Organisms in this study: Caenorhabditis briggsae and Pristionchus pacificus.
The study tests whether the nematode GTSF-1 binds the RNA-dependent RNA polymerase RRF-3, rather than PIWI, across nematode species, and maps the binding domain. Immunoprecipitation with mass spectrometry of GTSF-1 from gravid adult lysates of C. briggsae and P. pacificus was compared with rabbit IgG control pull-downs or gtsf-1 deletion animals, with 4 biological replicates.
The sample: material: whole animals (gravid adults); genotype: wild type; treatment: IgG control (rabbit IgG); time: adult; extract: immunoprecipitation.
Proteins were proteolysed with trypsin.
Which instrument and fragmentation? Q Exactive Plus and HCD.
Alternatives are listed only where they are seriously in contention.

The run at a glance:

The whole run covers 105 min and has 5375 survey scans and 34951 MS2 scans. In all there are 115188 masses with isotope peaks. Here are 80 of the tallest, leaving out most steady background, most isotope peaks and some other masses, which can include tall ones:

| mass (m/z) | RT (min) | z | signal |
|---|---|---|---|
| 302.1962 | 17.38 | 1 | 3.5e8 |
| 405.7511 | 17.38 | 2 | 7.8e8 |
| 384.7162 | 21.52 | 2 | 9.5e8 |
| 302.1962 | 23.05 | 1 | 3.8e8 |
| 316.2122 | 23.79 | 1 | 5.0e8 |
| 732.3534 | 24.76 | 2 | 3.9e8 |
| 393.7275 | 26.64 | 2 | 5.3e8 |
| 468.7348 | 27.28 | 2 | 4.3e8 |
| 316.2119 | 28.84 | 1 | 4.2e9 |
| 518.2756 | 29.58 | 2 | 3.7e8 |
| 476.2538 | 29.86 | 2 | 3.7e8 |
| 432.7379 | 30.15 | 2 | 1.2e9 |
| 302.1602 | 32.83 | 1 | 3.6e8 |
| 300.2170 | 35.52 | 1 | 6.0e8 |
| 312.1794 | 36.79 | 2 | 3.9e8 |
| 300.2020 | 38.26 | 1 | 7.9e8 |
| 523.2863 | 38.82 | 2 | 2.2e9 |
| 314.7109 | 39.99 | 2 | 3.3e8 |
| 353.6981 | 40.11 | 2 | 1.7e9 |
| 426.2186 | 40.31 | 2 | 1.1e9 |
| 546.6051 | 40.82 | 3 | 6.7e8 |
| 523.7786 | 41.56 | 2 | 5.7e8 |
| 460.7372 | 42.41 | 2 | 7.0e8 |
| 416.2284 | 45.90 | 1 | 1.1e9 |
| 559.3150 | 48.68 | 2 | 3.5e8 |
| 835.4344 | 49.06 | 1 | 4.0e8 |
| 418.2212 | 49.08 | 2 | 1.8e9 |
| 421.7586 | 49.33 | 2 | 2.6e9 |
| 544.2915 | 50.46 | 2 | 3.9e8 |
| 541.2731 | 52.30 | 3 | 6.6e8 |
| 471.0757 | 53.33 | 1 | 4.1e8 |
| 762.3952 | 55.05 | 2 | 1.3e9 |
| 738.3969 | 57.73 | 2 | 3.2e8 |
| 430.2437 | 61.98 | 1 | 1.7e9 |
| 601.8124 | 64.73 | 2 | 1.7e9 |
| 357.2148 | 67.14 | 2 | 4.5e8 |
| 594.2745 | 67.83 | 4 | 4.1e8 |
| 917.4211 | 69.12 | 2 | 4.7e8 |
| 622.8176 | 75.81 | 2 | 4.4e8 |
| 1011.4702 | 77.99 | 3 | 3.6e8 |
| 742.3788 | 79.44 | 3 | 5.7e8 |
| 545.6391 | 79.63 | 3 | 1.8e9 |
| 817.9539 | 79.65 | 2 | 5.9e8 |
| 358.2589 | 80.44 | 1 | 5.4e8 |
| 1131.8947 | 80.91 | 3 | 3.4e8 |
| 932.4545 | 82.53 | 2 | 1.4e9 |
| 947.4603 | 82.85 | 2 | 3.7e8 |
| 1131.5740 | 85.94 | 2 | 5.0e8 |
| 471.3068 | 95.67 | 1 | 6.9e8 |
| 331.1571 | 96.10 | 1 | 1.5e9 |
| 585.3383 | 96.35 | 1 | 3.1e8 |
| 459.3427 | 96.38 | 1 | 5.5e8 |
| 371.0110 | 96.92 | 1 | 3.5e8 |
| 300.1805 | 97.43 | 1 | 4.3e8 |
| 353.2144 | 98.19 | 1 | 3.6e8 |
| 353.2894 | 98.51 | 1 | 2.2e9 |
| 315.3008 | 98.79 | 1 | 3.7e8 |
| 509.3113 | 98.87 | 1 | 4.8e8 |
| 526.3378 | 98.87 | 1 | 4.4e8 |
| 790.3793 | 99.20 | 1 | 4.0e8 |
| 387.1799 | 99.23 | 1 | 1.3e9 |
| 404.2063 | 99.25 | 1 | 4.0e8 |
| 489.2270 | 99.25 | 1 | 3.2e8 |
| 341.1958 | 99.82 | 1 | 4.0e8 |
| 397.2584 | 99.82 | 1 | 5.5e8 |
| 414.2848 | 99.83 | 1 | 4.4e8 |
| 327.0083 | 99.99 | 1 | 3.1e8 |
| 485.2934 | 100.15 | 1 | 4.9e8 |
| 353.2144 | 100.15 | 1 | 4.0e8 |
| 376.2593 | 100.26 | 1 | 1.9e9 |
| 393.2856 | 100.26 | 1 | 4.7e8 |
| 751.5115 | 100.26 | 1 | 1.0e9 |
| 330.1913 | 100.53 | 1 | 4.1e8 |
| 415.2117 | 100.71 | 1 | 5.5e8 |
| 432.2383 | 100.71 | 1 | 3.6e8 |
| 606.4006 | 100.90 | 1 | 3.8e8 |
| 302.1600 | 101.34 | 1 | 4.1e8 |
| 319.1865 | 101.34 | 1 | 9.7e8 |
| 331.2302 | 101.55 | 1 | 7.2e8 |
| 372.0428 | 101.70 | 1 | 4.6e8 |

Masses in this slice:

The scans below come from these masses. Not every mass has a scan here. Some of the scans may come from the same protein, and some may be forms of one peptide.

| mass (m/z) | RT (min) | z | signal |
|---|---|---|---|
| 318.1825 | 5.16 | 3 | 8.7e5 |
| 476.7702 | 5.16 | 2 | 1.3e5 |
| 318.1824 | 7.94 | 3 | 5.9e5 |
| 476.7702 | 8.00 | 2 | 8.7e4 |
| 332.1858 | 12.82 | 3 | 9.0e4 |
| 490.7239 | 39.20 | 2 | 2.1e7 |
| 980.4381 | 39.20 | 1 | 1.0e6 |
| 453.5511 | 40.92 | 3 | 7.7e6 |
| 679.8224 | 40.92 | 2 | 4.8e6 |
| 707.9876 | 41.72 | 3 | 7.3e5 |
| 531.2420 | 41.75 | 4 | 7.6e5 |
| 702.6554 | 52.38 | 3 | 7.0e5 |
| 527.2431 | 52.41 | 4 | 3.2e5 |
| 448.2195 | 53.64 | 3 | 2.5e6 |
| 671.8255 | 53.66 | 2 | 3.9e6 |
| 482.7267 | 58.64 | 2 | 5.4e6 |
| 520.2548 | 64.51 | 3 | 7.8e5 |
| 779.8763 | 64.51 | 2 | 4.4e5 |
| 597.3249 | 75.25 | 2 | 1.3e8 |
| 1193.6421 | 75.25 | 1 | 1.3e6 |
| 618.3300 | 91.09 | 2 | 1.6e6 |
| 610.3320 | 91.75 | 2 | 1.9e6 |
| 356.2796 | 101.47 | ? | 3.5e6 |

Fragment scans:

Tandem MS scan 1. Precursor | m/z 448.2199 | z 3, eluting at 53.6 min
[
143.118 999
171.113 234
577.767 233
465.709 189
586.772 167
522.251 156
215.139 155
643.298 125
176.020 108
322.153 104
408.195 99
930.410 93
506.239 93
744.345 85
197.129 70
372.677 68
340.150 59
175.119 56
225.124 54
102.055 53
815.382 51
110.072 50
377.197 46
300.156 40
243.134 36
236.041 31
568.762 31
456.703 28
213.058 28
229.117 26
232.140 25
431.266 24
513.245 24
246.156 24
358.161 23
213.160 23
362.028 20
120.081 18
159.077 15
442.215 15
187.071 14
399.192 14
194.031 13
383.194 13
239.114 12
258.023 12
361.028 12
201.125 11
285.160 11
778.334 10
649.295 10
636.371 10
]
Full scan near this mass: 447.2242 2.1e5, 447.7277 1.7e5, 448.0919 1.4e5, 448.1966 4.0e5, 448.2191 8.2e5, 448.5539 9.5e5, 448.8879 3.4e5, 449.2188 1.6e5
Possible identities:
* GIELDATHEMAR | 99%
Source protein: Vit-6 (WBGene00278499, A0A2A6BXK3, Pristionchus pacificus)
Ions assigned:
102.055: imm. E
110.072: imm. H
143.118: a(2)+
159.077: DA-CO internal
171.113: b(2)+
175.119: y(1)+
187.071: DA internal
201.125: LD-CO internal
215.139: IE-CO internal
225.124: IE-H2O internal
229.117: LD internal
239.114: TH internal
243.134: IE internal
246.156: y(2)+
300.156: b(3)+
322.153: y(5)++
340.150: ELD-H2O internal
358.161: ELD internal
372.677: y(6)++
377.197: y(3)+
399.192: y(7)-H2O++
408.195: y(7)++
442.215: p-H2O+++
456.703: y(8)-H2O++
465.709: y(8)++
506.239: y(4)+
513.245: y(9)-H2O++
522.251: y(9)++
577.767: y(10)-H2O++
586.772: y(10)++
643.298: y(5)+
744.345: y(6)+
815.382: y(7)+
930.410: y(8)+

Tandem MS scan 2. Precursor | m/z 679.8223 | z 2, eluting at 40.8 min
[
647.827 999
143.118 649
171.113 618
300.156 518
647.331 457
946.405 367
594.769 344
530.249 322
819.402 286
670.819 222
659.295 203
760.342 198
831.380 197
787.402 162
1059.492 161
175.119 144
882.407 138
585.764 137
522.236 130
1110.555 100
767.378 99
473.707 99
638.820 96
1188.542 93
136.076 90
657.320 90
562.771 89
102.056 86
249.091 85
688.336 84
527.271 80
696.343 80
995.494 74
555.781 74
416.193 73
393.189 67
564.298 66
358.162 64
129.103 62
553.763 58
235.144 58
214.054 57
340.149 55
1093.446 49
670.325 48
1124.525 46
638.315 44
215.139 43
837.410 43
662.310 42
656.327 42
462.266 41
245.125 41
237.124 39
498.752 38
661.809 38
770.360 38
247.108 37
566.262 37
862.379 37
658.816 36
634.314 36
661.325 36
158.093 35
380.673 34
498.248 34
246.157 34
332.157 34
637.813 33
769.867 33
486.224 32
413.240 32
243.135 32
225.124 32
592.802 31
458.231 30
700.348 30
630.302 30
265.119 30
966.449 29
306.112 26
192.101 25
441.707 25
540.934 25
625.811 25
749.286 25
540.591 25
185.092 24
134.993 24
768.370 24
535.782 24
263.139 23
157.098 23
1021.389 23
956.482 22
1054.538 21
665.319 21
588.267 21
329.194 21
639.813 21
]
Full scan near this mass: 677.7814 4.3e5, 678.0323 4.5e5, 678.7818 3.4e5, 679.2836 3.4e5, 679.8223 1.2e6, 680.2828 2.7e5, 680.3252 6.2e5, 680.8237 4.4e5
Compared with scan 1, this peptide measures about 15.99 Da heavier. Shared peaks include scan 1's b(2)+, b(3)+, y(1)+ and y(2)+. Moved by the same mass, divided by the ion's charge: scan 1's y(3)+ to 393.189, y(4)+ to 522.236, y(5)+ to 659.295, y(6)+ to 760.342, y(6)++ to 380.673.
Possible identities:
* GIELDATHEM(ox)AR | 99%
Source protein: Vit-6 (WBGene00278499, A0A2A6BXK3, Pristionchus pacificus)
Ions assigned:
102.056: imm. E
143.118: a(2)+
158.093: y(1)-NH3+
171.113: b(2)+
175.119: y(1)+
215.139: IE-CO internal
225.124: IE-H2O internal
243.135: IE internal
246.157: y(2)+
300.156: b(3)+
329.194: y(3)-CH4SO+
340.149: ELD-H2O internal
358.162: ELD internal
380.673: y(6)++
393.189: y(3)+
413.240: b(4)+
416.193: y(7)++
441.707: y(8)-CH4SO++
473.707: y(8)++
498.248: y(9)-CH4SO++
498.752: y(9)-CH4SO++ iso1
522.236: y(4)+
530.249: y(9)++
562.771: y(10)-CH4SO++
585.764: y(10)-H2O++
594.769: y(10)++
647.827: p-CH4SO++
659.295: y(5)+
670.819: p-H2O++
696.343: y(6)-CH4SO+
700.348: b(7)+
760.342: y(6)+
767.378: y(7)-CH4SO+
819.402: b(8)-H2O+
831.380: y(7)+
837.410: b(8)+
882.407: y(8)-CH4SO+
946.405: y(8)+
966.449: b(9)+
995.494: y(9)-CH4SO+
1059.492: y(9)+
1188.542: y(10)+

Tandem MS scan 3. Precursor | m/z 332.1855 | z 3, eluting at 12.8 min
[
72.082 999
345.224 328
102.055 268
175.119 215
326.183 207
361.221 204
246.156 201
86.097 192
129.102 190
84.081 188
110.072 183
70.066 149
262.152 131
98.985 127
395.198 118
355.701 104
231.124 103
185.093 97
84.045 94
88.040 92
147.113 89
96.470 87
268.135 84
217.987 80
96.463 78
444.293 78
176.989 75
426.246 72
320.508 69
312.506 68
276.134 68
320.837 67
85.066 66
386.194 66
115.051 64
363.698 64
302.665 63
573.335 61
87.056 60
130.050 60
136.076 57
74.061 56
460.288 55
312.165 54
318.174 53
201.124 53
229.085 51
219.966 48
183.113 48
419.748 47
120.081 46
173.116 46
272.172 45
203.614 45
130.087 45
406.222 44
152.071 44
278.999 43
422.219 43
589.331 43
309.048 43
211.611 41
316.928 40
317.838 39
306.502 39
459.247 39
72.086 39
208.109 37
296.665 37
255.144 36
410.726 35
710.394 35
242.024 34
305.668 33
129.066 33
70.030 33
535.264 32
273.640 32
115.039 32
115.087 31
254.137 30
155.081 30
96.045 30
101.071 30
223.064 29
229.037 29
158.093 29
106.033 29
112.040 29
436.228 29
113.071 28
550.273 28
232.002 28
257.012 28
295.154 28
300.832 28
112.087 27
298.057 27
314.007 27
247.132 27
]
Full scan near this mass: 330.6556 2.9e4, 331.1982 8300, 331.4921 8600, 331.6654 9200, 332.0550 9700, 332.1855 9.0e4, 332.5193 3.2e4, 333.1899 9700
Possible identities:
* (ac)-NKHEVVAR | 85%
Source protein: Vit-6 (WBGene00278499, A0A2A6BXK3, Pristionchus pacificus)
Ions assigned:
72.082: imm. V
84.045: imm. E-H2O
84.081: imm. K-NH3
87.056: imm. N
102.055: imm. E
110.072: imm. H
112.087: imm. R-NH3
129.066: a(1)+
158.093: y(1)-NH3+
173.116: y(3)++
175.119: y(1)+
211.611: b(3)++
246.156: y(2)+
276.134: b(4)++
326.183: p-H2O+++
345.224: y(3)+
355.701: y(6)++
419.748: y(7)++
422.219: b(3)+
444.293: y(4)+
573.335: y(5)+
710.394: y(6)+

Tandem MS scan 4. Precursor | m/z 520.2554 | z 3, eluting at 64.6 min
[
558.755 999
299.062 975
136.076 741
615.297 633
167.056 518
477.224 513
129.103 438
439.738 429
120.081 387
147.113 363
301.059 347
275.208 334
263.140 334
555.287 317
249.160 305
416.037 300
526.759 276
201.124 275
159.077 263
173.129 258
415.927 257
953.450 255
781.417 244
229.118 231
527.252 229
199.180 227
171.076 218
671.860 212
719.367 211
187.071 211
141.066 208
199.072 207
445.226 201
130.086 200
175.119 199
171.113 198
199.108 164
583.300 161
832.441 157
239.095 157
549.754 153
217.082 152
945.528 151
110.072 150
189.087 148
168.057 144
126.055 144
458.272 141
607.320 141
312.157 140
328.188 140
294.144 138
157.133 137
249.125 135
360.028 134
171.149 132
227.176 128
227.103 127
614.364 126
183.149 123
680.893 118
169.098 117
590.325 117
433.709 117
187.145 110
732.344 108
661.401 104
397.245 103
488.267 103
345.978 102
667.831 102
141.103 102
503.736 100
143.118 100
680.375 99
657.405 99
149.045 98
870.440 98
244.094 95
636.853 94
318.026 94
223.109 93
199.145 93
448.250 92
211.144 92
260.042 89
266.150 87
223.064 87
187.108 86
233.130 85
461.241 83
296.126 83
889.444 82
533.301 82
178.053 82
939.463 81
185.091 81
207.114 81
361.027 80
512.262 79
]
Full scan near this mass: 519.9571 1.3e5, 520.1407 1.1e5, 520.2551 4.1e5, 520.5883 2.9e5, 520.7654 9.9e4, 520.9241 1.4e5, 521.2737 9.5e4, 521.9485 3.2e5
Possible identities:
* ESLLYSM(ox)EWEKK | 99%
Source protein: Vit-6 (WBGene00278499, A0A2A6BXK3, Pristionchus pacificus)
Ions assigned:
129.103: y(1)-H2O+
130.086: y(1)-NH3+
136.076: imm. Y
147.113: y(1)+
189.087: a(2)+
199.072: b(2)-H2O+
217.082: b(2)+
275.208: y(2)+
312.157: b(3)-H2O+
433.709: y(6)++
445.226: y(7)-CH4SO++
477.224: y(7)++
526.759: y(8)-CH4SO++
549.754: y(8)-H2O++
558.755: y(8)++
583.300: y(9)-CH4SO++
590.325: y(4)+
615.297: y(9)++
719.367: y(5)+
889.444: y(7)-CH4SO+
953.450: y(7)+

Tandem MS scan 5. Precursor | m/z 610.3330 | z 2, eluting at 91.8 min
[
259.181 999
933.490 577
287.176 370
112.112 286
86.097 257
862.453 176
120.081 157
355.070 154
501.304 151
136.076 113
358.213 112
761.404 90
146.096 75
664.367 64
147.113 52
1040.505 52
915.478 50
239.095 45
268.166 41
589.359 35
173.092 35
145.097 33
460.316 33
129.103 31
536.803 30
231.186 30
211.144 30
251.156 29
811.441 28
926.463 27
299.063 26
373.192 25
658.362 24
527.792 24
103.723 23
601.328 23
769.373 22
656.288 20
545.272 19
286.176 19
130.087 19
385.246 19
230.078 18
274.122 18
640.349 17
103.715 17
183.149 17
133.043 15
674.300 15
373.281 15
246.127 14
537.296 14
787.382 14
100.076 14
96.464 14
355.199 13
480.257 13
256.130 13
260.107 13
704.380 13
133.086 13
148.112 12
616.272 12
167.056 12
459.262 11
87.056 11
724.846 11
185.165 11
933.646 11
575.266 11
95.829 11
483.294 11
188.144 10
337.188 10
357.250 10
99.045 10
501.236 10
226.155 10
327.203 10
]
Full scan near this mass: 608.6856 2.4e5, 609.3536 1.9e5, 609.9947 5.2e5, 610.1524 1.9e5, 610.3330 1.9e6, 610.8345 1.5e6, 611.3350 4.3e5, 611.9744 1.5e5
Possible identities:
* (+26)-FLATGDESLLK | 55%
Source protein: Vit-6 (WBGene00278499, A0A2A6BXK3, Pristionchus pacificus), if the peptide is right
Ions assigned:
86.097: imm. L/I
120.081: imm. F
129.103: y(1)-H2O+
130.087: y(1)-NH3+
145.097: AT-CO internal
146.096: a(1)+
147.113: y(1)+
173.092: AT internal
259.181: a(2)+
286.176: y(5)-H2O++
287.176: b(2)+
358.213: b(3)+
373.281: y(3)+
459.262: b(4)+
460.316: y(4)+
589.359: y(5)+
601.328: p-H2O++
704.380: y(6)+
761.404: y(7)+
862.453: y(8)+
915.478: y(9)-H2O+
933.490: y(9)+

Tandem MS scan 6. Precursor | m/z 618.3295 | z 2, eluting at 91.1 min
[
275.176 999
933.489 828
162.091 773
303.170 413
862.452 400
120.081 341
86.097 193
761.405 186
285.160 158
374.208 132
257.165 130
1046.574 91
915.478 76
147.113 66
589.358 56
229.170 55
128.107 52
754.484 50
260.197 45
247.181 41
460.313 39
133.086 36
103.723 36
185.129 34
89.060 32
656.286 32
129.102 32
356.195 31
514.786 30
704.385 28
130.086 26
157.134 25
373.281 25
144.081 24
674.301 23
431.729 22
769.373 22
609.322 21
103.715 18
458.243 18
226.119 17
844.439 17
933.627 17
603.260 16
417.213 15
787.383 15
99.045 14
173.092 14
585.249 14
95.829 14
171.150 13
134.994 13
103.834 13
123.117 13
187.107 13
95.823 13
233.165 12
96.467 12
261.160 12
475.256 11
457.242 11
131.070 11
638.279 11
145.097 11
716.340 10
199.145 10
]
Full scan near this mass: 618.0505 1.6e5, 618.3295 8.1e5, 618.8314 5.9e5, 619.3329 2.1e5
Possible identities:
* (ac)-FLATGDESLLK | 80%
Source protein: Vit-6 (WBGene00278499, A0A2A6BXK3, Pristionchus pacificus), if the peptide is right
Ions assigned:
86.097: imm. L/I
120.081: imm. F
129.102: y(1)-H2O+
130.086: y(1)-NH3+
145.097: AT-CO internal
147.113: y(1)+
157.134: LA-CO internal
162.091: a(1)+
173.092: AT internal
185.129: LA internal
260.197: y(2)+
275.176: a(2)+
285.160: b(2)-H2O+
303.170: b(2)+
356.195: b(3)-H2O+
373.281: y(3)+
374.208: b(3)+
431.729: y(8)++
457.242: b(4)-H2O+
458.243: y(9)-H2O++
460.313: y(4)+
475.256: b(4)+
514.786: y(10)-H2O++
589.358: y(5)+
609.322: p-H2O++
704.385: y(6)+
761.405: y(7)+
844.439: y(8)-H2O+
862.452: y(8)+
915.478: y(9)-H2O+
933.489: y(9)+
1046.574: y(10)+

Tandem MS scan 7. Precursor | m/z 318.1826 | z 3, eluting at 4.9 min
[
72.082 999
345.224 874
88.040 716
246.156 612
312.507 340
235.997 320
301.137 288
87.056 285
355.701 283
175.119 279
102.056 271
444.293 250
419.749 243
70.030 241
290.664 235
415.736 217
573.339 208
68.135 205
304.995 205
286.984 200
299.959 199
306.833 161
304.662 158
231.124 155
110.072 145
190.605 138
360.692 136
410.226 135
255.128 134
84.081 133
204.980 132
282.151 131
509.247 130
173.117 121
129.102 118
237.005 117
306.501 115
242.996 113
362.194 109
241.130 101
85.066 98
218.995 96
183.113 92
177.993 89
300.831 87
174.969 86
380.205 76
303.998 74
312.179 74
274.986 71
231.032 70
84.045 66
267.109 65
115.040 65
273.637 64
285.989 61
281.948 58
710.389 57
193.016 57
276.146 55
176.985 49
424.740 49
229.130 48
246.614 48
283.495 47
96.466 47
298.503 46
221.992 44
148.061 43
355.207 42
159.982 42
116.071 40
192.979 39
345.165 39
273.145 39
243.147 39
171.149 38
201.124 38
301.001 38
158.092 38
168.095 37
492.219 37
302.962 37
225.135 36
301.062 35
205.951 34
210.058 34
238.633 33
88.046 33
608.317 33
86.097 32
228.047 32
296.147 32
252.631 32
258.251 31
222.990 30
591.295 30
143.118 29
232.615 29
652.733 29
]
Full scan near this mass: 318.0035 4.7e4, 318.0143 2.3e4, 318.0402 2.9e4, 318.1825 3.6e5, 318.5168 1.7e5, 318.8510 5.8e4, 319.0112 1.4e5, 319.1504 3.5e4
Against scan 3, this peptide measures about 42.01 Da lighter. The peaks in common include that scan's y(2)+, y(3)+, y(3)++, y(4)+, y(5)+, y(6)+, y(6)++ and y(7)++. Moved by the same mass, divided by the ion's charge: that scan's b(3)+ to 380.205, b(3)++ to 190.605, b(4)++ to 255.128.
Possible identities:
* NKHEVVAR | 99%
Source protein: Vit-6 (WBGene00278499, A0A2A6BXK3, Pristionchus pacificus)
Ions assigned:
72.082: imm. V
84.045: imm. E-H2O
84.081: imm. K-NH3
87.056: a(1)+
102.056: imm. E
110.072: imm. H
158.092: y(1)-NH3+
173.117: y(3)++
175.119: y(1)+
190.605: b(3)++
225.135: b(2)-H2O+
229.130: y(2)-NH3+
243.147: b(2)+
246.156: y(2)+
246.614: b(4)-NH3++
255.128: b(4)++
267.109: HE internal
296.147: b(5)-NH3++
304.662: b(5)++
312.179: p-H2O+++
312.507: p-NH3+++
345.224: y(3)+
355.701: y(6)++
362.194: b(3)-H2O+
380.205: b(3)+
419.749: y(7)++
444.293: y(4)+
492.219: b(4)-NH3+
509.247: b(4)+
573.339: y(5)+
591.295: b(5)-NH3+
608.317: b(5)+
710.389: y(6)+

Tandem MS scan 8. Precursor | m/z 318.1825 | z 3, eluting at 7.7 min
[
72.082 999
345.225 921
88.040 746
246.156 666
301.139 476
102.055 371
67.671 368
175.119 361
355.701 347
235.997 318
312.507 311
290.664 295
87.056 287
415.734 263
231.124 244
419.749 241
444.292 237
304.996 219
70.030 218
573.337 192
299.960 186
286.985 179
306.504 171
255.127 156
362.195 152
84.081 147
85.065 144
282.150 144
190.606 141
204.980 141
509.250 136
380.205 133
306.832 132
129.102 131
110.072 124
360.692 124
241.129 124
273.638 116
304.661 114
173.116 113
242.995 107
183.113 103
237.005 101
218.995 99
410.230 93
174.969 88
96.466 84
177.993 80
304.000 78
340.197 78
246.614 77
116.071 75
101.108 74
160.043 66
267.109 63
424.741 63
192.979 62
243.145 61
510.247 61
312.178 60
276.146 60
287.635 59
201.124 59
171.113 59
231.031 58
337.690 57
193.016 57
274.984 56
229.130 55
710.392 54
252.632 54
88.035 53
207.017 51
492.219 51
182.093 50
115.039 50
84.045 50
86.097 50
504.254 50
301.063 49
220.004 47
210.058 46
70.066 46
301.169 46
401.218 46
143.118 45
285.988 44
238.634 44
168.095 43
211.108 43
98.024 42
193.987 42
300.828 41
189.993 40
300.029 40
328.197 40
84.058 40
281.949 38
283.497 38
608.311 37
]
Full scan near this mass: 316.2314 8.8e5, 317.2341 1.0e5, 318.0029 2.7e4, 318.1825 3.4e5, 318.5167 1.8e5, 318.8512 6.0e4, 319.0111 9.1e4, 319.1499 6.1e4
The same precursor as scan 7, but 3 min later. Recurring here: that scan's y(2)+, y(3)+, y(3)++, y(4)+, y(5)+, y(6)+, y(6)++ and y(7)++.
Possible identities:
* NKHEVVAR | 99%
Source protein: Vit-6 (WBGene00278499, A0A2A6BXK3, Pristionchus pacificus)
Ions assigned:
72.082: imm. V
84.045: imm. E-H2O
84.081: imm. K-NH3
87.056: a(1)+
101.108: imm. K
102.055: imm. E
110.072: imm. H
143.118: VA-CO internal
171.113: VA internal
173.116: y(3)++
175.119: y(1)+
182.093: b(3)-NH3++
190.606: b(3)++
229.130: y(2)-NH3+
243.145: b(2)+
246.156: y(2)+
246.614: b(4)-NH3++
255.127: b(4)++
267.109: HE internal
304.661: b(5)++
312.178: p-H2O+++
312.507: p-NH3+++
328.197: y(3)-NH3+
345.225: y(3)+
355.701: y(6)++
362.195: b(3)-H2O+
380.205: b(3)+
419.749: y(7)++
444.292: y(4)+
492.219: b(4)-NH3+
509.250: b(4)+
573.337: y(5)+
608.311: b(5)+
710.392: y(6)+

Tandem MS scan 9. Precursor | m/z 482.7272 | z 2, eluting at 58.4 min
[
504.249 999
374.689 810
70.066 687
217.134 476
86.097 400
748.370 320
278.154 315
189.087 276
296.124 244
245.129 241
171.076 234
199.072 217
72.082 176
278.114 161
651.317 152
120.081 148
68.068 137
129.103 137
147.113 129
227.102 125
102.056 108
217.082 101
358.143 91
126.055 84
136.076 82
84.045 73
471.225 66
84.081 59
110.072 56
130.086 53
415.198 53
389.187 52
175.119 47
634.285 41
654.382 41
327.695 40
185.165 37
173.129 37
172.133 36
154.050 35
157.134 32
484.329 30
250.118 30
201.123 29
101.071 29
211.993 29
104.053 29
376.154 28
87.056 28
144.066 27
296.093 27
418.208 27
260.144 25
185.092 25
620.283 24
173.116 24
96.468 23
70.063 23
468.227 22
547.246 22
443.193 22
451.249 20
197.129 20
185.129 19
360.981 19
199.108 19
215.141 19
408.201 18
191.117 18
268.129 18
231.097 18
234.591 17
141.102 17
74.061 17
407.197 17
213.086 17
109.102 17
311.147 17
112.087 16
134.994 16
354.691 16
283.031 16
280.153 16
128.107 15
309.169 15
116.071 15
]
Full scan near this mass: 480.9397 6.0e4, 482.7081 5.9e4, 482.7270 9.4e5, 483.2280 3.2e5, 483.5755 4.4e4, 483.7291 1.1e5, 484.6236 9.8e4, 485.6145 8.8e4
Possible identities:
* ESPFPEMK | 99%
Source protein: Vit-6 (WBGene00278499, A0A2A6BXK3, Pristionchus pacificus)
Ions assigned:
70.066: imm. P
84.045: imm. E-H2O
84.081: imm. K-NH3
102.056: a(1)+
104.053: imm. M
120.081: imm. F
129.103: y(1)-H2O+
130.086: y(1)-NH3+
147.113: y(1)+
185.092: SP internal
189.087: a(2)+
199.072: b(2)-H2O+
199.108: PE-CO internal
217.082: b(2)+
217.134: PF-CO internal
227.102: PE internal
245.129: PF internal
260.144: y(2)-H2O+
278.154: y(2)+
296.124: b(3)-H2O+
358.143: PEM internal
374.689: y(6)++
389.187: y(3)-H2O+
407.197: y(3)+
418.208: y(7)++
443.193: b(4)-H2O+
471.225: PFPE internal
504.249: y(4)+
634.285: y(5)-NH3+
651.317: y(5)+
748.370: y(6)+

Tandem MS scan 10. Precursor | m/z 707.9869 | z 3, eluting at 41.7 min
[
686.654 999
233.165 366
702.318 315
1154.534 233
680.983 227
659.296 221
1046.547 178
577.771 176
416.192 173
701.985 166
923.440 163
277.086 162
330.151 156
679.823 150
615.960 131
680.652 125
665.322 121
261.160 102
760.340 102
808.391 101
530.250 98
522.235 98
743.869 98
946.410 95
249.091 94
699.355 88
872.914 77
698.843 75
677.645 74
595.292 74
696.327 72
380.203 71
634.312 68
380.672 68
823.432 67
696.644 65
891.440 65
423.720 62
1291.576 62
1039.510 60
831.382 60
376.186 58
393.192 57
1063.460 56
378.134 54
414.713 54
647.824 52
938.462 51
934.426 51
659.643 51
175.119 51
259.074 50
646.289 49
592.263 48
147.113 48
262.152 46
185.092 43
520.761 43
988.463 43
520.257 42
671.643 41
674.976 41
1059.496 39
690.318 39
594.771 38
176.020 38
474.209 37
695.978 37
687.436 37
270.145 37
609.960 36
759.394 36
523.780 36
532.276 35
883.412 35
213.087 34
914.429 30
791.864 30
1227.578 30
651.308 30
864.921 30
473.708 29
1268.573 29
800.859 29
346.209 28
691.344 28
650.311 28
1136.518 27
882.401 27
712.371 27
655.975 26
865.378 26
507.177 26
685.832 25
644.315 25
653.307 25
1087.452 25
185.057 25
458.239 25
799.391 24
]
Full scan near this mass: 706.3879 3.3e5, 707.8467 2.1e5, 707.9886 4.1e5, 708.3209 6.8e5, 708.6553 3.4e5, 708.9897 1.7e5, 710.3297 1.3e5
Compared with scan 2, this peptide measures about 763.31 Da heavier. The peaks in common include scan 2's y(6)++, y(7)+, y(7)++, y(8)+, y(8)++, y(9)+, y(9)++ and y(10)++. Shifted by that mass: that scan's b(2)+ to 934.426 (b(8)+ here), b(3)+ to 1063.460 (b(9)+ here).
Possible identities:
* M(ox)ETEEKGIELDATHEM(ox)AR | 99%
Source protein: Vit-6 (WBGene00278499, A0A2A6BXK3, Pristionchus pacificus)
Ions assigned:
175.119: y(1)+
213.087: b(2)-CH4SO+
249.091: a(2)+
259.074: b(2)-H2O+
277.086: b(2)+
330.151: y(5)++
378.134: b(3)+
380.672: y(6)++
393.192: y(3)+
416.192: y(7)++
458.239: y(4)-CH4SO+
473.708: y(8)++
507.177: b(4)+
522.235: y(4)+
530.250: y(9)++
594.771: y(10)++
595.292: y(5)-CH4SO+
615.960: y(16)+++
646.289: b(11)++
647.824: y(12)-CH4SO++
651.308: y(11)++
659.296: y(5)+
679.823: y(12)++
686.654: p-CH4SO+++
701.985: p-H2O+++
702.318: p-NH3+++
743.869: y(13)++
760.340: y(6)+
791.864: b(14)-H2O++
799.391: y(14)-H2O++
800.859: b(14)++
808.391: y(14)++
831.382: y(7)+
865.378: b(15)++
872.914: y(15)++
891.440: y(16)-CH4SO++
914.429: y(16)-H2O++
923.440: y(16)++
934.426: b(8)+
946.410: y(8)+
1059.496: y(9)+
1063.460: b(9)+
1227.578: b(11)-CH4SO+
1291.576: b(11)+

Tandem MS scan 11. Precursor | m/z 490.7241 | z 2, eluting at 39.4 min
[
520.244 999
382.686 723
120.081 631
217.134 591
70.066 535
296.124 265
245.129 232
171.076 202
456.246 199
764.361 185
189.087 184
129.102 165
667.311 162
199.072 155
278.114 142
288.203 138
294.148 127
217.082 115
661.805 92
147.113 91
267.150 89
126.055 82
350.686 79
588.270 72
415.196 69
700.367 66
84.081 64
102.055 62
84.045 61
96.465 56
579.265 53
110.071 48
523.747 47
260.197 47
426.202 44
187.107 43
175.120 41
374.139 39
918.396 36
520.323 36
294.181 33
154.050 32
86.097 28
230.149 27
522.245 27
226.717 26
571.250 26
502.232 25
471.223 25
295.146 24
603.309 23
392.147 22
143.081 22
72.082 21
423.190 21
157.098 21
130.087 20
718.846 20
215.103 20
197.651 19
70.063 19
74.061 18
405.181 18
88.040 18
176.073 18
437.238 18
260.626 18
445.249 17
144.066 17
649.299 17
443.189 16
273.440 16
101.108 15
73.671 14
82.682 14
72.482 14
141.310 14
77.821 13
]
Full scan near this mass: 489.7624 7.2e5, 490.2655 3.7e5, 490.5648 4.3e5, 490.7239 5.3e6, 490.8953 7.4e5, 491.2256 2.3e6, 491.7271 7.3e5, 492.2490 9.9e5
Compared with scan 9, this peptide measures about 15.99 Da heavier. The peaks in common include scan 9's b(2)+ and y(1)+. Moved by the same mass: that scan's y(2)+ to 294.148, y(3)+ to 423.190, y(4)+ to 520.244, y(5)+ to 667.311, y(6)+ to 764.361.
Possible identities:
* ESPFPEM(ox)K | 99%
Source protein: Vit-6 (WBGene00278499, A0A2A6BXK3, Pristionchus pacificus)
Ions assigned:
70.066: imm. P
84.045: imm. E-H2O
84.081: imm. K-NH3
101.108: imm. K
102.055: a(1)+
120.081: imm. F
129.102: y(1)-H2O+
130.087: y(1)-NH3+
147.113: y(1)+
189.087: a(2)+
199.072: b(2)-H2O+
217.082: b(2)+
217.134: PF-CO internal
230.149: y(2)-CH4SO+
245.129: PF internal
260.626: y(4)++
294.148: y(2)+
296.124: b(3)-H2O+
350.686: y(6)-CH4SO++
374.139: PEM(ox) internal
382.686: y(6)++
405.181: y(3)-H2O+
423.190: y(3)+
426.202: y(7)++
443.189: b(4)-H2O+
456.246: y(4)-CH4SO+
471.223: PFPE internal
502.232: y(4)-H2O+
520.244: y(4)+
649.299: y(5)-H2O+
667.311: y(5)+
700.367: y(6)-CH4SO+
764.361: y(6)+

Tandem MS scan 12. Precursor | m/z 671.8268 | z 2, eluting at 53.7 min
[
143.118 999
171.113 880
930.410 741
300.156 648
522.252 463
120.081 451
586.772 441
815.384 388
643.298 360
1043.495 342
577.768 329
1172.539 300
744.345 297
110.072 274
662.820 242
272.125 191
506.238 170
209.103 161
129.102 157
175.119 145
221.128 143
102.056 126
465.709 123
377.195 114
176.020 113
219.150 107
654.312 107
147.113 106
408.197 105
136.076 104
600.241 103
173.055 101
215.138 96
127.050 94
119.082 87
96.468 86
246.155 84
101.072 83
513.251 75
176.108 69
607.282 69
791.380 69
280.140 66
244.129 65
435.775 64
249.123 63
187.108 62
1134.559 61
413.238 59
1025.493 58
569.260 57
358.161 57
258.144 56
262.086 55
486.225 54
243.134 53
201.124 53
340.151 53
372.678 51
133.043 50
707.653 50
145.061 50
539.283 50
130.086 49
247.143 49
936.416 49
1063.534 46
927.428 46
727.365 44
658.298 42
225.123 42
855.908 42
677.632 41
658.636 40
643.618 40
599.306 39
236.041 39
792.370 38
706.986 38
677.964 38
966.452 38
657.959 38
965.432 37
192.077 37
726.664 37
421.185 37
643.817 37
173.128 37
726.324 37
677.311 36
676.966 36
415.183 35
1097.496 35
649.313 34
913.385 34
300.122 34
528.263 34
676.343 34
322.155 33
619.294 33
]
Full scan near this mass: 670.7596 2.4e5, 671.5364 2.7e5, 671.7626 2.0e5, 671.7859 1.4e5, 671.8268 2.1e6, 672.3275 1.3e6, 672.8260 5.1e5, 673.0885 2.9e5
Same neutral mass as scan 1, at another charge and at about the same time. Shared peaks include scan 1's y(6)+, y(6)++, y(7)+, y(7)++, y(8)+, y(8)++, y(9)++ and y(10)++.
Possible identities:
* GIELDATHEMAR | 99%
Source protein: Vit-6 (WBGene00278499, A0A2A6BXK3, Pristionchus pacificus)
Ions assigned:
102.056: imm. E
110.072: imm. H
143.118: a(2)+
171.113: b(2)+
175.119: y(1)+
215.138: IE-CO internal
225.123: IE-H2O internal
243.134: IE internal
246.155: y(2)+
300.156: b(3)+
340.151: ELD-H2O internal
358.161: ELD internal
372.678: y(6)++
377.195: y(3)+
408.197: y(7)++
413.238: b(4)+
465.709: y(8)++
506.238: y(4)+
513.251: y(9)-H2O++
522.252: y(9)++
528.263: b(5)+
577.768: y(10)-H2O++
586.772: y(10)++
599.306: b(6)+
643.298: y(5)+
662.820: p-H2O++
744.345: y(6)+
815.384: y(7)+
913.385: y(8)-NH3+
930.410: y(8)+
966.452: b(9)+
1025.493: y(9)-H2O+
1043.495: y(9)+
1097.496: b(10)+
1172.539: y(10)+

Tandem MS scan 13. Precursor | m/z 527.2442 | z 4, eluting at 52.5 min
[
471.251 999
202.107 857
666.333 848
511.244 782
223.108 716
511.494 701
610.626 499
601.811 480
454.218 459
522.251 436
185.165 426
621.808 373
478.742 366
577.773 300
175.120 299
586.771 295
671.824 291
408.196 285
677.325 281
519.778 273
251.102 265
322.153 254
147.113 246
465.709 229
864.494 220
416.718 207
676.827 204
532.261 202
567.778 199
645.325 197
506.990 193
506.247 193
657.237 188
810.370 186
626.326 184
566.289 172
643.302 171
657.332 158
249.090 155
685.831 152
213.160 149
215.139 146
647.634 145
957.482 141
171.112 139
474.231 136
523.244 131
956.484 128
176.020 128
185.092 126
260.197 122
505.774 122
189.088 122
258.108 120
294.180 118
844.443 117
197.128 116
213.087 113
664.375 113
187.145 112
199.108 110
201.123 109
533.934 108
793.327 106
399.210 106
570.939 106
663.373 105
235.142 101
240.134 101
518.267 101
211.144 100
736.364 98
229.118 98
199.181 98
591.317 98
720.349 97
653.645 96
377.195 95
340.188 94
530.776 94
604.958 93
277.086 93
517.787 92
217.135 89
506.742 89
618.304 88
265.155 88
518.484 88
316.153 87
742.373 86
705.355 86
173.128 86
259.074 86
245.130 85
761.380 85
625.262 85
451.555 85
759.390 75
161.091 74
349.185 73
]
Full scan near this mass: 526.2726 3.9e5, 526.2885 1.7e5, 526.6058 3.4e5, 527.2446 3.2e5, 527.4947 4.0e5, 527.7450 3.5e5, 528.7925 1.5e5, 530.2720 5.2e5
Relative to scan 10, the neutral mass is about 15.99 Da lighter. Recurring here: that scan's b(2)+ and y(1)+. Shifted by that mass, divided by the ion's charge: scan 10's y(3)+ to 377.195, y(4)+ to 506.247, y(5)+ to 643.302, y(5)++ to 322.153, y(7)++ to 408.196.
Possible identities:
* M(ox)ETEEKGIELDATHEMAR | 99%
Source protein: Vit-6 (WBGene00278499, A0A2A6BXK3, Pristionchus pacificus)
Ions assigned:
175.120: y(1)+
213.087: b(2)-CH4SO+
249.090: a(2)+
259.074: b(2)-H2O+
277.086: b(2)+
322.153: y(5)++
377.195: y(3)+
408.196: y(7)++
465.709: y(8)++
506.247: y(4)+
511.244: p-CH4SO++++
511.494: p-CH4SO++++ iso1
522.251: y(9)++
533.934: y(14)+++
577.773: y(10)-H2O++
586.771: y(10)++
610.626: y(16)+++
643.302: y(5)+
653.645: y(17)+++
671.824: y(12)++

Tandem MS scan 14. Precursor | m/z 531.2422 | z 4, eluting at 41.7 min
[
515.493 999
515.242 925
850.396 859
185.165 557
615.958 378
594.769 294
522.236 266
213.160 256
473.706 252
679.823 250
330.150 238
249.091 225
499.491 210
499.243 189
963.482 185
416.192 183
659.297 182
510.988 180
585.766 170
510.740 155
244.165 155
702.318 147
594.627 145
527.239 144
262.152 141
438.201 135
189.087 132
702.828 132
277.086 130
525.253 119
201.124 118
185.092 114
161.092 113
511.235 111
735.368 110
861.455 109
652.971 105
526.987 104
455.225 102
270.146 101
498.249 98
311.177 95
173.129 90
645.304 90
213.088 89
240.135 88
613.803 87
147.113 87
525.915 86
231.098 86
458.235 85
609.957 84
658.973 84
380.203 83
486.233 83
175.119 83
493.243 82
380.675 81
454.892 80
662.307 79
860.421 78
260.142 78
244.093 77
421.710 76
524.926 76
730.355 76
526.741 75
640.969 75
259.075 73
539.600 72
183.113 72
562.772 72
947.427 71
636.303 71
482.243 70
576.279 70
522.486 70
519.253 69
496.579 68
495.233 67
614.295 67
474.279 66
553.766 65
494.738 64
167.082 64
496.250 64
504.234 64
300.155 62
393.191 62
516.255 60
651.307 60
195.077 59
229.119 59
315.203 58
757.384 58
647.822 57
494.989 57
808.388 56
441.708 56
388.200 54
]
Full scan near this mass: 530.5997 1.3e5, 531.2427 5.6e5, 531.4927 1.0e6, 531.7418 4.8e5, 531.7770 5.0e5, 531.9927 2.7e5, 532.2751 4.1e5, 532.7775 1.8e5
The same neutral mass as scan 10, at another charge and at about the same time. The peaks in common include that scan's y(6)++, y(7)++, y(8)++, y(10)++, y(11)++, y(12)++, y(14)++ and y(16)+++.
Possible identities:
* M(ox)ETEEKGIELDATHEM(ox)AR | 99%
Source protein: Vit-6 (WBGene00278499, A0A2A6BXK3, Pristionchus pacificus)
Ions assigned:
175.119: y(1)+
213.088: b(2)-CH4SO+
249.091: a(2)+
259.075: b(2)-H2O+
277.086: b(2)+
300.155: GIE internal
330.150: y(5)++
380.675: y(6)++
393.191: y(3)+
416.192: y(7)++
441.708: y(8)-CH4SO++
458.235: y(4)-CH4SO+
473.706: y(8)++
496.250: y(13)+++
515.242: p-CH4SO++++
515.493: p-CH4SO++++ iso1
522.236: y(4)+
526.741: p-H2O++++
526.987: p-NH3++++
527.239: p-NH3++++ iso1
562.772: y(10)-CH4SO++
585.766: y(10)-H2O++
594.769: y(10)++
615.958: y(16)+++
647.822: y(12)-CH4SO++
651.307: y(11)++
658.973: y(17)+++
659.297: y(5)+
679.823: y(12)++
808.388: y(14)++

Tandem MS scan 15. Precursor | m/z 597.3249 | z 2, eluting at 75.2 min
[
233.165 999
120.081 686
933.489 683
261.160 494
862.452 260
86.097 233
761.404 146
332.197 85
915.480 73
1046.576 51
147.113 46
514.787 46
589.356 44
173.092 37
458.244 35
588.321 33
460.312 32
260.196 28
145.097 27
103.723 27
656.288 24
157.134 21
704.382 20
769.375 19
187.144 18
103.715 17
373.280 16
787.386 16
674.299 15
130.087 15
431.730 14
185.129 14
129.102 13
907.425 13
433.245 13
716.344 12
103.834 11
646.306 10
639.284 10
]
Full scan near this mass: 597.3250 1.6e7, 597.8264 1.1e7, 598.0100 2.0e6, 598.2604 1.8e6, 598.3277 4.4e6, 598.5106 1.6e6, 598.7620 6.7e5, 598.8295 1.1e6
Possible identities:
* FLATGDESLLK | 99%
Source protein: Vit-6 (WBGene00278499, A0A2A6BXK3, Pristionchus pacificus)
Ions assigned:
86.097: imm. L/I
120.081: imm. F
129.102: y(1)-H2O+
130.087: y(1)-NH3+
145.097: AT-CO internal
147.113: y(1)+
157.134: LA-CO internal
173.092: AT internal
185.129: LA internal
233.165: a(2)+
260.196: y(2)+
261.160: b(2)+
332.197: b(3)+
373.280: y(3)+
431.730: y(8)++
433.245: b(4)+
458.244: y(9)-H2O++
460.312: y(4)+
514.787: y(10)-H2O++
588.321: p-H2O++
589.356: y(5)+
704.382: y(6)+
761.404: y(7)+
862.452: y(8)+
915.480: y(9)-H2O+
933.489: y(9)+
1046.576: y(10)+

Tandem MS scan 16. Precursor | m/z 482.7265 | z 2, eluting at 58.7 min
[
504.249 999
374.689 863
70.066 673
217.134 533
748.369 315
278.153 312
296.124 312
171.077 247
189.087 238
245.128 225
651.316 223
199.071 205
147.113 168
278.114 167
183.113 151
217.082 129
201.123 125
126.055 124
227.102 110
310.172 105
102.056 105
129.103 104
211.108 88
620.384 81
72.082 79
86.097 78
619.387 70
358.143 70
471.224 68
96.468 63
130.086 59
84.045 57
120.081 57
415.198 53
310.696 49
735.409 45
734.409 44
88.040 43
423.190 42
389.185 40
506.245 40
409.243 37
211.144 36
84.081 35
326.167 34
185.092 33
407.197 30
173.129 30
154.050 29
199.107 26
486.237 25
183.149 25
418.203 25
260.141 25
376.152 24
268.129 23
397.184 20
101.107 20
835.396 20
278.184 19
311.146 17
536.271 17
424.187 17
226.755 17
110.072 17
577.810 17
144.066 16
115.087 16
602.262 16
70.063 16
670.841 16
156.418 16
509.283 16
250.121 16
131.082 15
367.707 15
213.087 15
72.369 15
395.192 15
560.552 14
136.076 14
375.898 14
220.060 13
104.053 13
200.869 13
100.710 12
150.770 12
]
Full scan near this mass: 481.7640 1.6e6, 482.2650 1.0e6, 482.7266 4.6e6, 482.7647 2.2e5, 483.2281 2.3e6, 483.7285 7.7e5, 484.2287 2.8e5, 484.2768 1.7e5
The same precursor as scan 9 and at about the same time. Recurring here: that scan's y(1)+, y(2)+, y(3)+, y(4)+, y(5)+, y(6)+, y(6)++ and y(7)++.
Possible identities:
* ESPFPEMK | 99%
Source protein: Vit-6 (WBGene00278499, A0A2A6BXK3, Pristionchus pacificus)
Ions assigned:
70.066: imm. P
84.045: imm. E-H2O
84.081: imm. K-NH3
101.107: imm. K
102.056: a(1)+
104.053: imm. M
120.081: imm. F
129.103: y(1)-H2O+
130.086: y(1)-NH3+
147.113: y(1)+
185.092: SP internal
189.087: a(2)+
199.071: b(2)-H2O+
199.107: PE-CO internal
217.082: b(2)+
217.134: PF-CO internal
227.102: PE internal
245.128: PF internal
260.141: y(2)-H2O+
278.153: y(2)+
296.124: b(3)-H2O+
358.143: PEM internal
374.689: y(6)++
389.185: y(3)-H2O+
407.197: y(3)+
418.203: y(7)++
471.224: PFPE internal
486.237: y(4)-H2O+
504.249: y(4)+
602.262: PFPEM internal
651.316: y(5)+
748.369: y(6)+
835.396: y(7)+

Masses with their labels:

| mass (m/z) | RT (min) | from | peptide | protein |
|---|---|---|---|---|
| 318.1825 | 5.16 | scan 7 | NKHEVVAR | Vit-6 (A0A2A6BXK3) |
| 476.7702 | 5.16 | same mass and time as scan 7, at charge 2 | NKHEVVAR | Vit-6 (A0A2A6BXK3) |
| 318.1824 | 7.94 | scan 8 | NKHEVVAR | Vit-6 (A0A2A6BXK3) |
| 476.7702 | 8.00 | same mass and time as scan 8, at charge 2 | NKHEVVAR | Vit-6 (A0A2A6BXK3) |
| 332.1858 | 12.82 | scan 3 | (ac)-NKHEVVAR | Vit-6 (A0A2A6BXK3) |
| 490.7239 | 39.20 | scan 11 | ESPFPEM(ox)K | Vit-6 (A0A2A6BXK3) |
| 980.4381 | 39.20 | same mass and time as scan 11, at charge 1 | ESPFPEM(ox)K | Vit-6 (A0A2A6BXK3) |
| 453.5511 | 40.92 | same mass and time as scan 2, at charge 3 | GIELDATHEM(ox)AR | Vit-6 (A0A2A6BXK3) |
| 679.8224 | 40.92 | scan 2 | GIELDATHEM(ox)AR | Vit-6 (A0A2A6BXK3) |
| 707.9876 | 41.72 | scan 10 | M(ox)ETEEKGIELDATHEM(ox)AR | Vit-6 (A0A2A6BXK3) |
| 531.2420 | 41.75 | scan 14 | M(ox)ETEEKGIELDATHEM(ox)AR | Vit-6 (A0A2A6BXK3) |
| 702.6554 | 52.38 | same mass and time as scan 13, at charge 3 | M(ox)ETEEKGIELDATHEMAR | Vit-6 (A0A2A6BXK3) |
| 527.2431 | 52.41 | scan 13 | M(ox)ETEEKGIELDATHEMAR | Vit-6 (A0A2A6BXK3) |
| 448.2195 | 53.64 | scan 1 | GIELDATHEMAR | Vit-6 (A0A2A6BXK3) |
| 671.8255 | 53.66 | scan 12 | GIELDATHEMAR | Vit-6 (A0A2A6BXK3) |
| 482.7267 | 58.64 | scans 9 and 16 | ESPFPEMK | Vit-6 (A0A2A6BXK3) |
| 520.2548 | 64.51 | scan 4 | ESLLYSM(ox)EWEKK | Vit-6 (A0A2A6BXK3) |
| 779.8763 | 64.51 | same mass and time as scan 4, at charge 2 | ESLLYSM(ox)EWEKK | Vit-6 (A0A2A6BXK3) |
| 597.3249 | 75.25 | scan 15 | FLATGDESLLK | Vit-6 (A0A2A6BXK3) |
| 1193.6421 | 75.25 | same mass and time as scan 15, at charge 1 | FLATGDESLLK | Vit-6 (A0A2A6BXK3) |
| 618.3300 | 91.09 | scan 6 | (ac)-FLATGDESLLK (uncertain) | Vit-6 (A0A2A6BXK3), if the peptide is right |
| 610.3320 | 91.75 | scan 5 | (+26)-FLATGDESLLK (uncertain) | Vit-6 (A0A2A6BXK3), if the peptide is right |
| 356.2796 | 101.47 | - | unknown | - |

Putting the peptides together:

- Scans 1, 2, 3, 4, 7, 8, 9, 10, 11, 12, 13, 14, 15 and 16: 6 peptides of Vit-6 (WBGene00278499, A0A2A6BXK3, Pristionchus pacificus). These scans cover residues 336-347, 351-377 and 386-403 of its 1720 residues. Scans 5 and 6 may belong here too.